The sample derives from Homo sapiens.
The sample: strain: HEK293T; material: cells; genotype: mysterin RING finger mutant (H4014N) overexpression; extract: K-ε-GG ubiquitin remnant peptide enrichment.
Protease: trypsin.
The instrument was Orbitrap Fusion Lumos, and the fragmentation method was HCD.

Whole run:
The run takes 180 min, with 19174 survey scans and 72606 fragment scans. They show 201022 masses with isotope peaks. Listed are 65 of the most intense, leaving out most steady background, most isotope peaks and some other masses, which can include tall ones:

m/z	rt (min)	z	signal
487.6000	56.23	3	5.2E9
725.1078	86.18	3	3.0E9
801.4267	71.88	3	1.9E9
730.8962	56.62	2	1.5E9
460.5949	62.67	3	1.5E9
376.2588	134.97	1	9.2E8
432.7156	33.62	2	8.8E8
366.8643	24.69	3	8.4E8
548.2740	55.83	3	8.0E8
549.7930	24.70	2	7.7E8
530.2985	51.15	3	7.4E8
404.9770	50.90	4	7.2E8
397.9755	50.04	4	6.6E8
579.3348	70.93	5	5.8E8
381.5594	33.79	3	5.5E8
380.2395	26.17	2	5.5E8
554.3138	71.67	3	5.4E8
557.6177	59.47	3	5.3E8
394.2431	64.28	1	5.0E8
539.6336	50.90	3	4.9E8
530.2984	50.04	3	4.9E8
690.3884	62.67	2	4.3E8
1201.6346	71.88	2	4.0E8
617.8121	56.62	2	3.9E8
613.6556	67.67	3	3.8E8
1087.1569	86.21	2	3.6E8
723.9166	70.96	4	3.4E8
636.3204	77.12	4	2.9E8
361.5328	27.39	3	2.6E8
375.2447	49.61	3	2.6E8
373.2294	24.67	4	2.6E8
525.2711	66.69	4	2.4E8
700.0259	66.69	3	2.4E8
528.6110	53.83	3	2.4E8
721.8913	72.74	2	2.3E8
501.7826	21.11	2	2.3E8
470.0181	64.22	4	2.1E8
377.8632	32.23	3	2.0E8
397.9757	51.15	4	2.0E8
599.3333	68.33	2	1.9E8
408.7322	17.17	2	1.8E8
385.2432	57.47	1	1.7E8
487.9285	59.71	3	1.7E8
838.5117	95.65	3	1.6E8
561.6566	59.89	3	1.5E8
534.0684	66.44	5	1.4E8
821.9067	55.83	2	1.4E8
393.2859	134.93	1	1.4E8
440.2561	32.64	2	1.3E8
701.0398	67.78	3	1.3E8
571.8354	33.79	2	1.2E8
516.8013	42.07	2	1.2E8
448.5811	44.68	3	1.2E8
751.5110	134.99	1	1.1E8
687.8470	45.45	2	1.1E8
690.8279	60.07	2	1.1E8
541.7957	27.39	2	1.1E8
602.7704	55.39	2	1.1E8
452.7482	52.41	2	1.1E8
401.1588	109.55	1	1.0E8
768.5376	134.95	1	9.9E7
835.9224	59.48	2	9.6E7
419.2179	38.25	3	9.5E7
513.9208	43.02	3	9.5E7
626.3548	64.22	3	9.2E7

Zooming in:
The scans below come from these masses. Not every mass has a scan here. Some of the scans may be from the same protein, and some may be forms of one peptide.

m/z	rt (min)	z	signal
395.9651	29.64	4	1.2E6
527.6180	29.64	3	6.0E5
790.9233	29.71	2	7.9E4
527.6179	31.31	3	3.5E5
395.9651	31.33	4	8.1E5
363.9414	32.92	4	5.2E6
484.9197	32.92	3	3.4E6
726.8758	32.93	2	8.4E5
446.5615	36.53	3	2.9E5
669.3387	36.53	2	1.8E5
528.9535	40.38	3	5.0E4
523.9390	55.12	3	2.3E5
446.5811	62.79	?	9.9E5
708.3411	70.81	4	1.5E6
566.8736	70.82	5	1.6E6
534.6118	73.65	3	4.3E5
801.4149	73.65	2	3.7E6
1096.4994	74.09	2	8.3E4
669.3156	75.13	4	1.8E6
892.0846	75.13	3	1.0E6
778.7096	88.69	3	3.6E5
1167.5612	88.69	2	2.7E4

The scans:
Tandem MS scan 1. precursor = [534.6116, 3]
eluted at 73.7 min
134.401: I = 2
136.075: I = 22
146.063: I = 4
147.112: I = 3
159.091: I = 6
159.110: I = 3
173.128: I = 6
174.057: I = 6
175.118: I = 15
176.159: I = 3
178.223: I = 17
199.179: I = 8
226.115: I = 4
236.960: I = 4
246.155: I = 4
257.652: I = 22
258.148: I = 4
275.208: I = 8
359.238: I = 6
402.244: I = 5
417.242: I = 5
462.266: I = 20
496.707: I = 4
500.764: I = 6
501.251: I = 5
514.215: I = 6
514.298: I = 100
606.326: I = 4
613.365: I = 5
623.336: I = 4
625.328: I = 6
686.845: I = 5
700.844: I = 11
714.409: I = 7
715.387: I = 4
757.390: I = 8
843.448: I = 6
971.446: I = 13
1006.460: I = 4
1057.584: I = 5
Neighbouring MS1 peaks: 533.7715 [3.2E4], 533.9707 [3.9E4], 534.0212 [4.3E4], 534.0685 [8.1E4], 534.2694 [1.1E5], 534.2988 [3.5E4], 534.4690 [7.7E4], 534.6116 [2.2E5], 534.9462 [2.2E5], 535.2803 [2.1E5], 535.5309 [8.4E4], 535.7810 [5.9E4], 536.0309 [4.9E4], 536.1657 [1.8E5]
Shortlist:
#1 [Acetyl]-MEK[GG]TLETVPLER (99%)
Protein: Heterogeneous nuclear ribonucleoproteins A2/B1 (HNRNPA2B1, P22626)
Matched peaks: y(1) (175.118); y(3) (417.242); y(4) (514.298); y(4)^2 (257.652); y(5) (613.365); y(6) (714.409); y(7) (843.448); y(9) (1057.584); b(1) (174.057); b(7)-H2O (971.446); a(1) (146.063)

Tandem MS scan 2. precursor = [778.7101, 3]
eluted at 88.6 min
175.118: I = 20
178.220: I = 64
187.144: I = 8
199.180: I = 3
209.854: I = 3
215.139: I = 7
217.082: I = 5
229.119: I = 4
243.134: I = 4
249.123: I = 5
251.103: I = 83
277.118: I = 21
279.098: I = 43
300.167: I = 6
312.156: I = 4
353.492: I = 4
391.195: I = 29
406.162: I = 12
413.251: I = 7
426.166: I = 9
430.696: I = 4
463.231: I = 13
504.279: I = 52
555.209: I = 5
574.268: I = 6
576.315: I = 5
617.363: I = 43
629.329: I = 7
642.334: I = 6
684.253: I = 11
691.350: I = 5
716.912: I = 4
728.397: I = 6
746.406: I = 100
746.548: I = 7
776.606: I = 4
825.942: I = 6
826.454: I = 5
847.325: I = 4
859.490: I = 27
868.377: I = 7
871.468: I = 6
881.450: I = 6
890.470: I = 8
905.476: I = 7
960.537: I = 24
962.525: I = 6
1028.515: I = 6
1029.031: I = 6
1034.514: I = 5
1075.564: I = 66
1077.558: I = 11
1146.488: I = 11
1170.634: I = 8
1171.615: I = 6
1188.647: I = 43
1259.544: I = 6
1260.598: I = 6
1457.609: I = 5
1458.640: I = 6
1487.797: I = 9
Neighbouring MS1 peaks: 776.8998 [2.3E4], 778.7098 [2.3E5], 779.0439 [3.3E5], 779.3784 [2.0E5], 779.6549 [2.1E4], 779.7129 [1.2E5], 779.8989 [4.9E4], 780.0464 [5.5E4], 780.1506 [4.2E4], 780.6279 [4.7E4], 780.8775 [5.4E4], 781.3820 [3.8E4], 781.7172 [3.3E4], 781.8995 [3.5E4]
Shortlist:
#1 DYFEEYGK[GG]IDTIEIITDR (99%)
Protein: Heterogeneous nuclear ribonucleoproteins A2/B1 (HNRNPA2B1, P22626)
Matched peaks: y(1) (175.118); y(3) (391.195); y(4) (504.279); y(5) (617.363); y(6) (746.406); y(7) (859.490); y(8) (960.537); y(9) (1075.564); y(10) (1188.647); y(12) (1487.797); y(13)^2 (825.942); y(14)^2 (890.470); y(16)^2 (1028.515); b(2) (279.098); b(3) (426.166); b(4) (555.209); b(5) (684.253); y(6)-H2O (728.397); y(10)-H2O (1170.634); y(10)-NH3 (1171.615); y(14)-H2O^2 (881.450); a(2) (251.103); int. TI-CO (187.144); int. TI (215.139); int. DT (217.082); int. ID (229.119); int. IE (243.134); int. FE-CO (249.123); int. FE (277.118); int. GK[GG] (300.167); int. FEE (406.162); int. GK[GG]I (413.251); int. YGK[GG] (463.231); int. YGK[GG]I (576.315)

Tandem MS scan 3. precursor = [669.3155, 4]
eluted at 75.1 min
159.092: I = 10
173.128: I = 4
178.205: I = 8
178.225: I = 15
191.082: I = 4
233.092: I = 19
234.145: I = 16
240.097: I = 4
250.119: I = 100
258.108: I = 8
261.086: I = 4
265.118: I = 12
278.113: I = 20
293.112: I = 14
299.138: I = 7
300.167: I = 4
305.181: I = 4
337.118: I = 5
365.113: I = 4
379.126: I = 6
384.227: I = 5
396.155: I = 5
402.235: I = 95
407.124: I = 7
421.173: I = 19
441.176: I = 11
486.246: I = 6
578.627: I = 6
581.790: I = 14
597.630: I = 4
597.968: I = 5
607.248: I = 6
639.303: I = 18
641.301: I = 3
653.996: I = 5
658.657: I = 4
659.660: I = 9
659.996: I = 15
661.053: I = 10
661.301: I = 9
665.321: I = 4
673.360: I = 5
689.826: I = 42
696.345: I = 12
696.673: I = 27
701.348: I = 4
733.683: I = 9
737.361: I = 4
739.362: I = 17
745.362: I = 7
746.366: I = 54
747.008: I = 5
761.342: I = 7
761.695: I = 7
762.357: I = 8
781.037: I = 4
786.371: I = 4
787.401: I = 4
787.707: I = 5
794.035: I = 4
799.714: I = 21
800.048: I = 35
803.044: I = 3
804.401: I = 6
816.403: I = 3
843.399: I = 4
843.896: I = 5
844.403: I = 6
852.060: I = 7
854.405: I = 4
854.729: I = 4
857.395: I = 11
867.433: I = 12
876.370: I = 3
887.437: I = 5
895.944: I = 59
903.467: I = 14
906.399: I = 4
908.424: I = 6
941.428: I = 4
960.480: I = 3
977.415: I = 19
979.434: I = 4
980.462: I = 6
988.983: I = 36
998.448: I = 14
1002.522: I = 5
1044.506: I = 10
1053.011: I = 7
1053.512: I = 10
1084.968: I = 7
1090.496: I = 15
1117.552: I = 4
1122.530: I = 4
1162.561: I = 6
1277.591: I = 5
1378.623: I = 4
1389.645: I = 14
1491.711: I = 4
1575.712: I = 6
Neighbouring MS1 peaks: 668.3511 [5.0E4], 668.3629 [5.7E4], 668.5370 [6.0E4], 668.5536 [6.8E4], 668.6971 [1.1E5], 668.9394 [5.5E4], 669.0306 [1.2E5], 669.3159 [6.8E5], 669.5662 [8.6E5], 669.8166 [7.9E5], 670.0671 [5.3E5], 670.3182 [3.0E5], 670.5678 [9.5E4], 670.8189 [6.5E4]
Shortlist:
#1 NYYEQWGK[GG]LTDC[Carbamidomethyl]VVMRDPASK (99%)
Protein: Heterogeneous nuclear ribonucleoproteins A2/B1 (HNRNPA2B1, P22626)
Matched peaks: y(2) (234.145); y(3) (305.181); y(4) (402.235); y(6) (673.360); y(7) (804.401); y(8) (903.467); y(9) (1002.522); y(10) (1162.561); y(10)^2 (581.790); y(11) (1277.591); y(11)^2 (639.303); y(12) (1378.623); y(12)^2 (689.826); y(13) (1491.711); y(13)^2 (746.366); y(14)^2 (867.433); y(14)^3 (578.627); y(15)^2 (895.944); y(15)^3 (597.630); y(16)^2 (988.983); y(16)^3 (659.660); y(17)^2 (1053.011); y(18)^2 (1117.552); y(18)^3 (745.362); y(19)^3 (799.714); b(2) (278.113); b(3) (441.176); y(4)-H2O (384.227); y(13)-H2O^2 (737.361); y(15)-NH3^2 (887.437); y(16)-NH3^2 (980.462); y(17)-NH3^2 (1044.506); b(2)-NH3 (261.086); a(2) (250.119); int. EQ-H2O (240.097); int. EQ (258.108); int. YE-CO (265.118); int. YE (293.112); int. GK[GG] (300.167); int. YEQ (421.173); int. WGK[GG] (486.246); int. YEQW (607.248); Imm-W (159.092); y(15)^3 isotope (597.968); y(16)^3 isotope (659.996); y(19)^3 isotope (800.048); y(17)^2 isotope (1053.512)

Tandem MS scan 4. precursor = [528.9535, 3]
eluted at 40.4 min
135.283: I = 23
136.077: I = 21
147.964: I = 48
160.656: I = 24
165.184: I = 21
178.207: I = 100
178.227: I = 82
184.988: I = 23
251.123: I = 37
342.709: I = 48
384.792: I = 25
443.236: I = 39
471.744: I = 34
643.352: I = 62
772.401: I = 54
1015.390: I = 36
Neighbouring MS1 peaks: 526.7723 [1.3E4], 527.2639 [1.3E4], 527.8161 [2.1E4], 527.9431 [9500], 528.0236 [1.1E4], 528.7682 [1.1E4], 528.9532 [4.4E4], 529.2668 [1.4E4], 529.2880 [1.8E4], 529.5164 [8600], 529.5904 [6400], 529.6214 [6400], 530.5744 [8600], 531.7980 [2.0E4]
Shortlist:
#1 RGAEKTEVAEPRNK (60%)
#2 none of these (40%)
Protein: Decapping and exoribonuclease protein (DXO, O77932), if the peptide is right
Matched peaks: b(6) (643.352); b(7) (772.401); b(9)^2 (471.744)

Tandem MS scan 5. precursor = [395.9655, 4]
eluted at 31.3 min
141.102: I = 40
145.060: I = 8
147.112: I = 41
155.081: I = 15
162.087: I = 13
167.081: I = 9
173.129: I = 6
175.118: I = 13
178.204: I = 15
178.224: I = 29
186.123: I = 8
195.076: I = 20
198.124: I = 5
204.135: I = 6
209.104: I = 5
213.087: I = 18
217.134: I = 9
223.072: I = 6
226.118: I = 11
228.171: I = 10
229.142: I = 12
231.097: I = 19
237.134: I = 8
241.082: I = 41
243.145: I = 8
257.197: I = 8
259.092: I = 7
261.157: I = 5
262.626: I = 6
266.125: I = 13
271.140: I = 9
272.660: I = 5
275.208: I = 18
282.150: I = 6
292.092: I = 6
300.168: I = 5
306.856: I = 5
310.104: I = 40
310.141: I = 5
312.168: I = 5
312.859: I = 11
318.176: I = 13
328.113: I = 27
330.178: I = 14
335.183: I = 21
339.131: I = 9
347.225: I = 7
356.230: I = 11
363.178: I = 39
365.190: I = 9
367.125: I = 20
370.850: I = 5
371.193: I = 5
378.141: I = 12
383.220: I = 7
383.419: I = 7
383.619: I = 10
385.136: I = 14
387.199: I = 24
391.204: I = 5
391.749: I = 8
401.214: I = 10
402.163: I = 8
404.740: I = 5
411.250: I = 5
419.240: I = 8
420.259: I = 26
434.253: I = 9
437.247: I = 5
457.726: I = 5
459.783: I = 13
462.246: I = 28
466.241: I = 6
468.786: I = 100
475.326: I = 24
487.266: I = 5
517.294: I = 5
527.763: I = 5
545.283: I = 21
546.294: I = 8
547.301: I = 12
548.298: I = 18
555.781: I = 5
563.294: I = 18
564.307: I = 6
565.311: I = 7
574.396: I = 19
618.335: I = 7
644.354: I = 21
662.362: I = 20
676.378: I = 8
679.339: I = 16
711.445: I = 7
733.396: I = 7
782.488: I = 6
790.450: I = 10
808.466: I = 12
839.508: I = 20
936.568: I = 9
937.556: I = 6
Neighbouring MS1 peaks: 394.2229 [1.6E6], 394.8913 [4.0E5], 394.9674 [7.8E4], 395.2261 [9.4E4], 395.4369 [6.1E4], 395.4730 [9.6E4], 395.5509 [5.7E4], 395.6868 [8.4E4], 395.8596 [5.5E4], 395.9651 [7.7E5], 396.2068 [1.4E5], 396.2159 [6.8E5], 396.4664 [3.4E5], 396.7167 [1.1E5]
Shortlist:
#1 EESGK[GG]PGAHVTVKK (99%)
Protein: Heterogeneous nuclear ribonucleoproteins A2/B1 (HNRNPA2B1, P22626)
Matched peaks: y(1) (147.112); y(2) (275.208); y(4) (475.326); y(5) (574.396); y(6) (711.445); y(6)^2 (356.230); y(7) (782.488); y(7)^2 (391.749); y(8) (839.508); y(8)^2 (420.259); y(9) (936.568); y(9)^2 (468.786); y(9)^3 (312.859); b(2) (259.092); y(2)-H2O (257.197); y(6)-H2O^2 (347.225); y(8)-H2O^2 (411.250); y(9)-H2O^2 (459.783); b(2)-H2O (241.082); b(3)-H2O (328.113); b(4)-H2O (385.136); a(2) (231.097); int. PGA (226.118); int. GAH (266.125); int. PGAH (363.178); int. SGK[GG] (387.199); int. PGAHV (462.246); int. PGAHVT (563.294)

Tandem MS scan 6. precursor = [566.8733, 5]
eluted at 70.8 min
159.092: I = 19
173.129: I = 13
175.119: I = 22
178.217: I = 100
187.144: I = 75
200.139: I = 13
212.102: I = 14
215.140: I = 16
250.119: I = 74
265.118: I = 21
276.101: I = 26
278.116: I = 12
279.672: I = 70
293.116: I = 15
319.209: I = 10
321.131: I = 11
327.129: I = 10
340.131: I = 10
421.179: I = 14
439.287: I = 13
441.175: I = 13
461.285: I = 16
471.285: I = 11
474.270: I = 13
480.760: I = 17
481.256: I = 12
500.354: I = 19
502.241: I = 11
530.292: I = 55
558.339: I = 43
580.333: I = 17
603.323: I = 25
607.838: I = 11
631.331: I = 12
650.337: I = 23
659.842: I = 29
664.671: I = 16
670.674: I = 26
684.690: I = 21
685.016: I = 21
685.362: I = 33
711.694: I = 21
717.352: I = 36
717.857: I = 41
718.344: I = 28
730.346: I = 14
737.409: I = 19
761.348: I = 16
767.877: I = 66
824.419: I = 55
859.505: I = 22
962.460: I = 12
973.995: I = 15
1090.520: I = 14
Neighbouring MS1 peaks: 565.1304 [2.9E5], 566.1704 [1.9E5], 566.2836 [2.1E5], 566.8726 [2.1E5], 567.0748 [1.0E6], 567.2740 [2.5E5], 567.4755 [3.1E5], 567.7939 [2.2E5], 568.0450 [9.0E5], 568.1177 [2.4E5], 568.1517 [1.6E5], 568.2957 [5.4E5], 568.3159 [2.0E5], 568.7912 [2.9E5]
Against scan 3, this peptide measures about 156.10 Da heavier. Shared peaks include scan 3's b(2) and b(3). Shifted by that mass, divided by the ion's charge: that scan's y(3) to 461.285 (y(4) here), y(4) to 558.339 (y(5) here), y(10)^2 to 659.842 (y(11)^2 here), y(11)^2 to 717.352 (y(12)^2 here), y(12)^2 to 767.877 (y(13)^2 here).
Shortlist:
#1 NYYEQWGK[GG]LTDC[Carbamidomethyl]VVMRDPASKR (99%)
Protein: Heterogeneous nuclear ribonucleoproteins A2/B1 (HNRNPA2B1, P22626)
Matched peaks: y(1) (175.119); y(4) (461.285); y(5) (558.339); y(5)^2 (279.672); y(8)^2 (480.760); y(9)^2 (530.292); y(11)^2 (659.842); y(12)^2 (717.352); y(13)^2 (767.877); y(14)^2 (824.419); y(16)^2 (973.995); y(17)^3 (711.694); b(2) (278.116); b(3) (441.175); a(2) (250.119); int. LT-CO (187.144); int. LT (215.140); int. YE-CO (265.118); int. YE (293.116); int. VMRD (502.241); Imm-W (159.092); y(12)^2 isotope (717.857)

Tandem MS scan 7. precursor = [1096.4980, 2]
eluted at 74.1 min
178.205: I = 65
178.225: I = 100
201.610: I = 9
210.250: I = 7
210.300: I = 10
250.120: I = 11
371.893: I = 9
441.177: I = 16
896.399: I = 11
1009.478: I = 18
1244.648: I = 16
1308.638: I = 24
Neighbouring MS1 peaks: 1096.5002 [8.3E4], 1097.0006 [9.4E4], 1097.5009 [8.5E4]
Shortlist:
#1 NYYEQWGK[GG]LTDC[Carbamidomethyl]VVM[Oxidation]R (90%)
Protein: Heterogeneous nuclear ribonucleoproteins A2/B1 (HNRNPA2B1, P22626)
Matched peaks: y(7) (896.399); y(8) (1009.478); y(10) (1308.638); b(3) (441.177); y(10)-CH4SO (1244.648); a(2) (250.120)

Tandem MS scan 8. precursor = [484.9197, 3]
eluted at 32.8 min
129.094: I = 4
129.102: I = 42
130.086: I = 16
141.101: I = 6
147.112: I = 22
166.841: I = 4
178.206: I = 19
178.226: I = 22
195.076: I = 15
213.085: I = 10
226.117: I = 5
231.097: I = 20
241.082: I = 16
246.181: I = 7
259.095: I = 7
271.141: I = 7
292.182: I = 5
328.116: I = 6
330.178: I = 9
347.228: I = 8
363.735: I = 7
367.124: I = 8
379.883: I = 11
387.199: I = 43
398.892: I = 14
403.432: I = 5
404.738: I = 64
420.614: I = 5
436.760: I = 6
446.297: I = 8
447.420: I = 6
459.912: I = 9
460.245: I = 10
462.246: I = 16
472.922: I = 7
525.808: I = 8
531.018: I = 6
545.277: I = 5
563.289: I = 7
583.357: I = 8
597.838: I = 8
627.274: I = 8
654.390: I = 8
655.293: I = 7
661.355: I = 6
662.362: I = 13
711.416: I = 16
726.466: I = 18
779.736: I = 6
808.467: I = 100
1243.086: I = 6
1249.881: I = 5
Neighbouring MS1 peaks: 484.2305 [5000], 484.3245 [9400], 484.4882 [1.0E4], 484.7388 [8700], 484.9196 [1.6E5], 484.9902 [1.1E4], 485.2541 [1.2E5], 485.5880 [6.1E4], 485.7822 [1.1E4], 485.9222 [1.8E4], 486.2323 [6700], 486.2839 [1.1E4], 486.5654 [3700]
Against scan 5, the neutral mass is about 128.10 Da lighter. The peaks in common include scan 5's b(2) and y(1). Shifted by that mass, divided by the ion's charge: that scan's y(4) to 347.228 (y(3) here), y(5) to 446.297 (y(4) here), y(6) to 583.357 (y(5) here), y(6)^2 to 292.182 (y(5)^2 here), y(7) to 654.390 (y(6) here).
Shortlist:
#1 EESGK[GG]PGAHVTVK (99%)
Protein: Heterogeneous nuclear ribonucleoproteins A2/B1 (HNRNPA2B1, P22626)
Matched peaks: y(1) (147.112); y(2) (246.181); y(3) (347.228); y(4) (446.297); y(5) (583.357); y(5)^2 (292.182); y(6) (654.390); y(7) (711.416); y(8) (808.467); y(8)^2 (404.738); y(9)^2 (525.808); y(11)^2 (597.838); y(11)^3 (398.892); y(12)^2 (662.362); b(2) (259.095); y(1)-H2O (129.102); y(1)-NH3 (130.086); b(2)-H2O (241.082); b(3)-H2O (328.116); b(5)-H2O (627.274); a(2) (231.097); int. PGA (226.117); int. SGK[GG] (387.199); int. PGAHV (462.246)

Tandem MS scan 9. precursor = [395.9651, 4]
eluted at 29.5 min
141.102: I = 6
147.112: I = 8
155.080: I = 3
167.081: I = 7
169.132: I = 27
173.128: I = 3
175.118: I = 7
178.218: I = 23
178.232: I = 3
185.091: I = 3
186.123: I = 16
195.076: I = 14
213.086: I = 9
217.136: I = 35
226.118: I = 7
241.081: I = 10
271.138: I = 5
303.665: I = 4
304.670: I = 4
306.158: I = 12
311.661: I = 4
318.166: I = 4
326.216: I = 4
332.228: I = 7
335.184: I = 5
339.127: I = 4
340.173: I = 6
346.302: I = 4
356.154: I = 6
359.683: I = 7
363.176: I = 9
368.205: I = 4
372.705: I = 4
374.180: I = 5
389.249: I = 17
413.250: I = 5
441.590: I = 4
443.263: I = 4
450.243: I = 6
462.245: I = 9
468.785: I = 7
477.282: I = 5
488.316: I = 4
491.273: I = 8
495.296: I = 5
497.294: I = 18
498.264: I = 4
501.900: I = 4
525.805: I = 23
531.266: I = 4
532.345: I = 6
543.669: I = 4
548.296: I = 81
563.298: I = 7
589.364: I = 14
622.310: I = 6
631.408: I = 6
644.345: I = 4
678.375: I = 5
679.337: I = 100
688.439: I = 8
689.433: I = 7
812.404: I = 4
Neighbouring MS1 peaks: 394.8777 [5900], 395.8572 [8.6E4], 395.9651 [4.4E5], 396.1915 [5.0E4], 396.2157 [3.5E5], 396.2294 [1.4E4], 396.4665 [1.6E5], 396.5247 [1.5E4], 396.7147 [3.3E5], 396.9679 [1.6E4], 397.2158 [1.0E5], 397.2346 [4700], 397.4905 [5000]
Shortlist:
#1 EESGKPGAHVTVK[GG]K (95%)
Protein: Heterogeneous nuclear ribonucleoproteins A2/B1 (HNRNPA2B1, P22626)
Matched peaks: y(1) (147.112); y(2) (389.249); y(3) (488.316); y(4) (589.364); y(5) (688.439); y(6)^2 (413.250); y(8)^2 (477.282); y(9)^2 (525.805); y(12)^3 (441.590); b(2)-H2O (241.081)

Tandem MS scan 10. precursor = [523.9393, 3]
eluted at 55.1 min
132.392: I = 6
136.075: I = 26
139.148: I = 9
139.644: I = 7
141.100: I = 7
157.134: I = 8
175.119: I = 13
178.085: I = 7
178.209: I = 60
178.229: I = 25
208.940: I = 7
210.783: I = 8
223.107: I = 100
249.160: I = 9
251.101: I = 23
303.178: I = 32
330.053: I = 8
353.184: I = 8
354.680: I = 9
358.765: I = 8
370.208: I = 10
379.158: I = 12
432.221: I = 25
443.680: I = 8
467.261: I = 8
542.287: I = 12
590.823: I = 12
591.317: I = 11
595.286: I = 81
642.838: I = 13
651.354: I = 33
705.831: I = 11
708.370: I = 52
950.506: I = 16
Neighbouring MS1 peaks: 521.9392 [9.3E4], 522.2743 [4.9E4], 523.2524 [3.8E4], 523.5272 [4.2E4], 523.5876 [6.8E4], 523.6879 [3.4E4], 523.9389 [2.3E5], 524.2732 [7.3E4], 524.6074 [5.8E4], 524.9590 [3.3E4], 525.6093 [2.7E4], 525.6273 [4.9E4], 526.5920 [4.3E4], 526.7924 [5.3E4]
Shortlist:
#1 SYQLQK[GG]LYEQR (99%)
Protein: Sorting nexin-27 (SNX27, Q96L92)
Matched peaks: y(1) (175.119); y(2) (303.178); y(3) (432.221); y(4) (595.286); y(5) (708.370); y(5)^2 (354.680); y(6) (950.506); b(2) (251.101); b(3) (379.158); y(9)-H2O^2 (651.354); a(2) (223.107); int. QLQ (370.208); Imm-Y (136.075)

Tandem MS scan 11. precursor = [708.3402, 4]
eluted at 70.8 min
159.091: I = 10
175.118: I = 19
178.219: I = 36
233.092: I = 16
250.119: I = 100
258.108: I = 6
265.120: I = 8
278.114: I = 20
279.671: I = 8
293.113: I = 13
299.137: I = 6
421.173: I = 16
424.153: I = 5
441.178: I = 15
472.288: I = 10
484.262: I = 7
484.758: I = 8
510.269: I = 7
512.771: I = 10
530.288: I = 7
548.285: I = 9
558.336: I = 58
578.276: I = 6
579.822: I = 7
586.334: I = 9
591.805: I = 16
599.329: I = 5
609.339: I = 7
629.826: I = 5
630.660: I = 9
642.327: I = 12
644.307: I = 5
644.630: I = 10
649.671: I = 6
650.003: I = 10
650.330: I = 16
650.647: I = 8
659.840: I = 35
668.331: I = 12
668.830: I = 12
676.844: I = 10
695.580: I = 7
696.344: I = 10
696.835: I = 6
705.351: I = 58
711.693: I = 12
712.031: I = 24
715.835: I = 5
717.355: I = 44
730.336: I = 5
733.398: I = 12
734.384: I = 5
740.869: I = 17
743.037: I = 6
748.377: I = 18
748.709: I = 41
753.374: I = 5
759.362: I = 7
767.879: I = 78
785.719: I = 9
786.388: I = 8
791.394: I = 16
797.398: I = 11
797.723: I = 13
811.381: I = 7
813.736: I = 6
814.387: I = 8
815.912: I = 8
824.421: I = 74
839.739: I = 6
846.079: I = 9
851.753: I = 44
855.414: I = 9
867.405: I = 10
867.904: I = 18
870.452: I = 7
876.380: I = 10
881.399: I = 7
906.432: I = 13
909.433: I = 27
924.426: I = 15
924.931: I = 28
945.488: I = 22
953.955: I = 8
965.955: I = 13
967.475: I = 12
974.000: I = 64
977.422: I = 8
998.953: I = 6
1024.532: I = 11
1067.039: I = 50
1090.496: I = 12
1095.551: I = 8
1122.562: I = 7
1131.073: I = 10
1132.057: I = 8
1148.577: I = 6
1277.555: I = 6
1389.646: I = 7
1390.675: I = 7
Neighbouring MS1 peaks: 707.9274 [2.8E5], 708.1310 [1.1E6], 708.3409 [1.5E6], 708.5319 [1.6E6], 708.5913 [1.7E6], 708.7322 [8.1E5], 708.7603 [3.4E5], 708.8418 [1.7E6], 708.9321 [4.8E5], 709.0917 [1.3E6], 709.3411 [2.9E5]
The same neutral mass as scan 6, at another charge and at about the same time. Shared peaks include scan 6's y(5)^2, y(9)^2, y(11)^2, y(12)^2, y(13)^2, y(14)^2, y(16)^2 and y(17)^3.
Shortlist:
#1 NYYEQWGK[GG]LTDC[Carbamidomethyl]VVMRDPASKR (99%)
Protein: Heterogeneous nuclear ribonucleoproteins A2/B1 (HNRNPA2B1, P22626)
Matched peaks: y(1) (175.118); y(5) (558.336); y(5)^2 (279.671); y(9)^2 (530.288); y(10)^2 (579.822); y(11)^2 (659.840); y(12)^2 (717.355); y(13)^2 (767.879); y(14)^2 (824.421); y(15)^2 (945.488); y(15)^3 (630.660); y(16)^2 (974.000); y(16)^3 (649.671); y(17)^2 (1067.039); y(17)^3 (711.693); y(18)^2 (1131.073); y(19)^3 (797.398); y(20)^3 (851.753); b(2) (278.114); b(3) (441.178); y(13)-NH3^2 (759.362); y(14)-NH3^2 (815.912); y(18)-NH3^2 (1122.562); b(3)-NH3 (424.153); a(2) (250.119); int. EQ (258.108); int. YE-CO (265.120); int. YE (293.113); int. YEQ (421.173); int. WGK[GG]L (599.329); Imm-W (159.091); y(16)^3 isotope (650.003); y(17)^3 isotope (712.031)

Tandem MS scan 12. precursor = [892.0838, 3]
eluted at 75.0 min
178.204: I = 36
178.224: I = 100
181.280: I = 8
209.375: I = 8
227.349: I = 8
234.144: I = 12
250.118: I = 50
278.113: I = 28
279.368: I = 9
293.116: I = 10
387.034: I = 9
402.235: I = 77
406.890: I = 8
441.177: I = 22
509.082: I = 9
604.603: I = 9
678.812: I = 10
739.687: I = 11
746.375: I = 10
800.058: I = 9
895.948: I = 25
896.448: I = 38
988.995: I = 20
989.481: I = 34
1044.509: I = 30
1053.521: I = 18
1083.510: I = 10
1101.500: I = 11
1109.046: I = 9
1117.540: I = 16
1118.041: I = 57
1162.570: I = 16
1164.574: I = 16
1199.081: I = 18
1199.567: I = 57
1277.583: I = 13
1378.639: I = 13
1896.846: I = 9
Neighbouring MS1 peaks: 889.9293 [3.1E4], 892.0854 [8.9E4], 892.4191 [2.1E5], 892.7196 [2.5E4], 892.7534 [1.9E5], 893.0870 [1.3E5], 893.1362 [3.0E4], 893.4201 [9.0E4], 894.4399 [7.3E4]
Same neutral mass as scan 3, in a different charge state and at about the same time. The peaks in common include that scan's y(4), y(10), y(11), y(12), y(13)^2, y(15)^2, y(16)^2 and y(18)^2.
Shortlist:
#1 NYYEQWGK[GG]LTDC[Carbamidomethyl]VVMRDPASK (99%)
Protein: Heterogeneous nuclear ribonucleoproteins A2/B1 (HNRNPA2B1, P22626)
Matched peaks: y(2) (234.144); y(4) (402.235); y(10) (1162.570); y(11) (1277.583); y(12) (1378.639); y(13)^2 (746.375); y(15)^2 (895.948); y(16)^2 (988.995); y(18)^2 (1117.540); y(19)^2 (1199.081); b(2) (278.113); b(3) (441.177); y(17)-NH3^2 (1044.509); y(18)-NH3^2 (1109.046); a(2) (250.118); int. YE (293.116); y(15)^2 isotope (896.448)

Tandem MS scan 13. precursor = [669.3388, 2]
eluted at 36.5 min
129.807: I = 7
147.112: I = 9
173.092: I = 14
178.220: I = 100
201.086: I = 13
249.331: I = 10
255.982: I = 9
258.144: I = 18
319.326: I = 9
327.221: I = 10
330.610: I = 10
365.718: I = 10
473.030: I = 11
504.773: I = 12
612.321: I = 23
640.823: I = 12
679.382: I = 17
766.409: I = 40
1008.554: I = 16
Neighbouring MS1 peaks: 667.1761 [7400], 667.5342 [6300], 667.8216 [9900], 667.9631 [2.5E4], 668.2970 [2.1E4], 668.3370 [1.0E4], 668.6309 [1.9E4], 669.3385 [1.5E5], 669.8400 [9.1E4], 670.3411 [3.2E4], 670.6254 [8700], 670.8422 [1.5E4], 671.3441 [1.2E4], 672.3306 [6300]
Shortlist:
#1 AEEK[GG]SYQLQK (99%)
Protein: Sorting nexin-27 (SNX27, Q96L92)
Matched peaks: y(1) (147.112); y(5) (679.382); y(6) (766.409); y(7) (1008.554); y(7)^2 (504.773); b(2) (201.086); y(2)-NH3 (258.144); a(2) (173.092)

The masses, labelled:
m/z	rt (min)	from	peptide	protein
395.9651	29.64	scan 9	EESGKPGAHVTVK[GG]K	HNRNPA2B1
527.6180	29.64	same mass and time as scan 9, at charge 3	EESGKPGAHVTVK[GG]K	HNRNPA2B1
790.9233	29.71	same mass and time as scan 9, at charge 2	EESGKPGAHVTVK[GG]K	HNRNPA2B1
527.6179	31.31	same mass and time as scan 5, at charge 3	EESGK[GG]PGAHVTVKK	HNRNPA2B1
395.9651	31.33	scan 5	EESGK[GG]PGAHVTVKK	HNRNPA2B1
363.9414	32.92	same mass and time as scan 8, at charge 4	EESGK[GG]PGAHVTVK	HNRNPA2B1
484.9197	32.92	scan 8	EESGK[GG]PGAHVTVK	HNRNPA2B1
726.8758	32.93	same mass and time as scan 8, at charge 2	EESGK[GG]PGAHVTVK	HNRNPA2B1
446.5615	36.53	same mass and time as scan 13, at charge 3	AEEK[GG]SYQLQK	SNX27
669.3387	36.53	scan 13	AEEK[GG]SYQLQK	SNX27
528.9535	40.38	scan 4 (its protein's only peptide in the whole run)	RGAEKTEVAEPRNK (uncertain)	DXO, if the peptide is right (rests on one peptide)
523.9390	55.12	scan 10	SYQLQK[GG]LYEQR	SNX27
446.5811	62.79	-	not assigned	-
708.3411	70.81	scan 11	NYYEQWGK[GG]LTDC[Carbamidomethyl]VVMRDPASKR	HNRNPA2B1
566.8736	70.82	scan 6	NYYEQWGK[GG]LTDC[Carbamidomethyl]VVMRDPASKR	HNRNPA2B1
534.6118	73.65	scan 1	[Acetyl]-MEK[GG]TLETVPLER	HNRNPA2B1
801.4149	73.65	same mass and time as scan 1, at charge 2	[Acetyl]-MEK[GG]TLETVPLER	HNRNPA2B1
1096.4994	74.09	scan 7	NYYEQWGK[GG]LTDC[Carbamidomethyl]VVM[Oxidation]R	HNRNPA2B1
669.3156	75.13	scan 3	NYYEQWGK[GG]LTDC[Carbamidomethyl]VVMRDPASK	HNRNPA2B1
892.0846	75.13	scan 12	NYYEQWGK[GG]LTDC[Carbamidomethyl]VVMRDPASK	HNRNPA2B1
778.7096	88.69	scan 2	DYFEEYGK[GG]IDTIEIITDR	HNRNPA2B1
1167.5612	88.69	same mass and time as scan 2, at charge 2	DYFEEYGK[GG]IDTIEIITDR	HNRNPA2B1

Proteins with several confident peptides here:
- Scans 1, 2, 3, 5, 6, 7, 8, 9, 11 and 12: 7 peptides of Heterogeneous nuclear ribonucleoproteins A2/B1 (HNRNPA2B1, P22626). These scans cover residues 1-12, 39-60, 100-113 and 130-147 of its 353 residues.
- Scans 10 and 13: 2 peptides of Sorting nexin-27 (SNX27, Q96L92). These scans cover residues 395-409 of its 541 residues.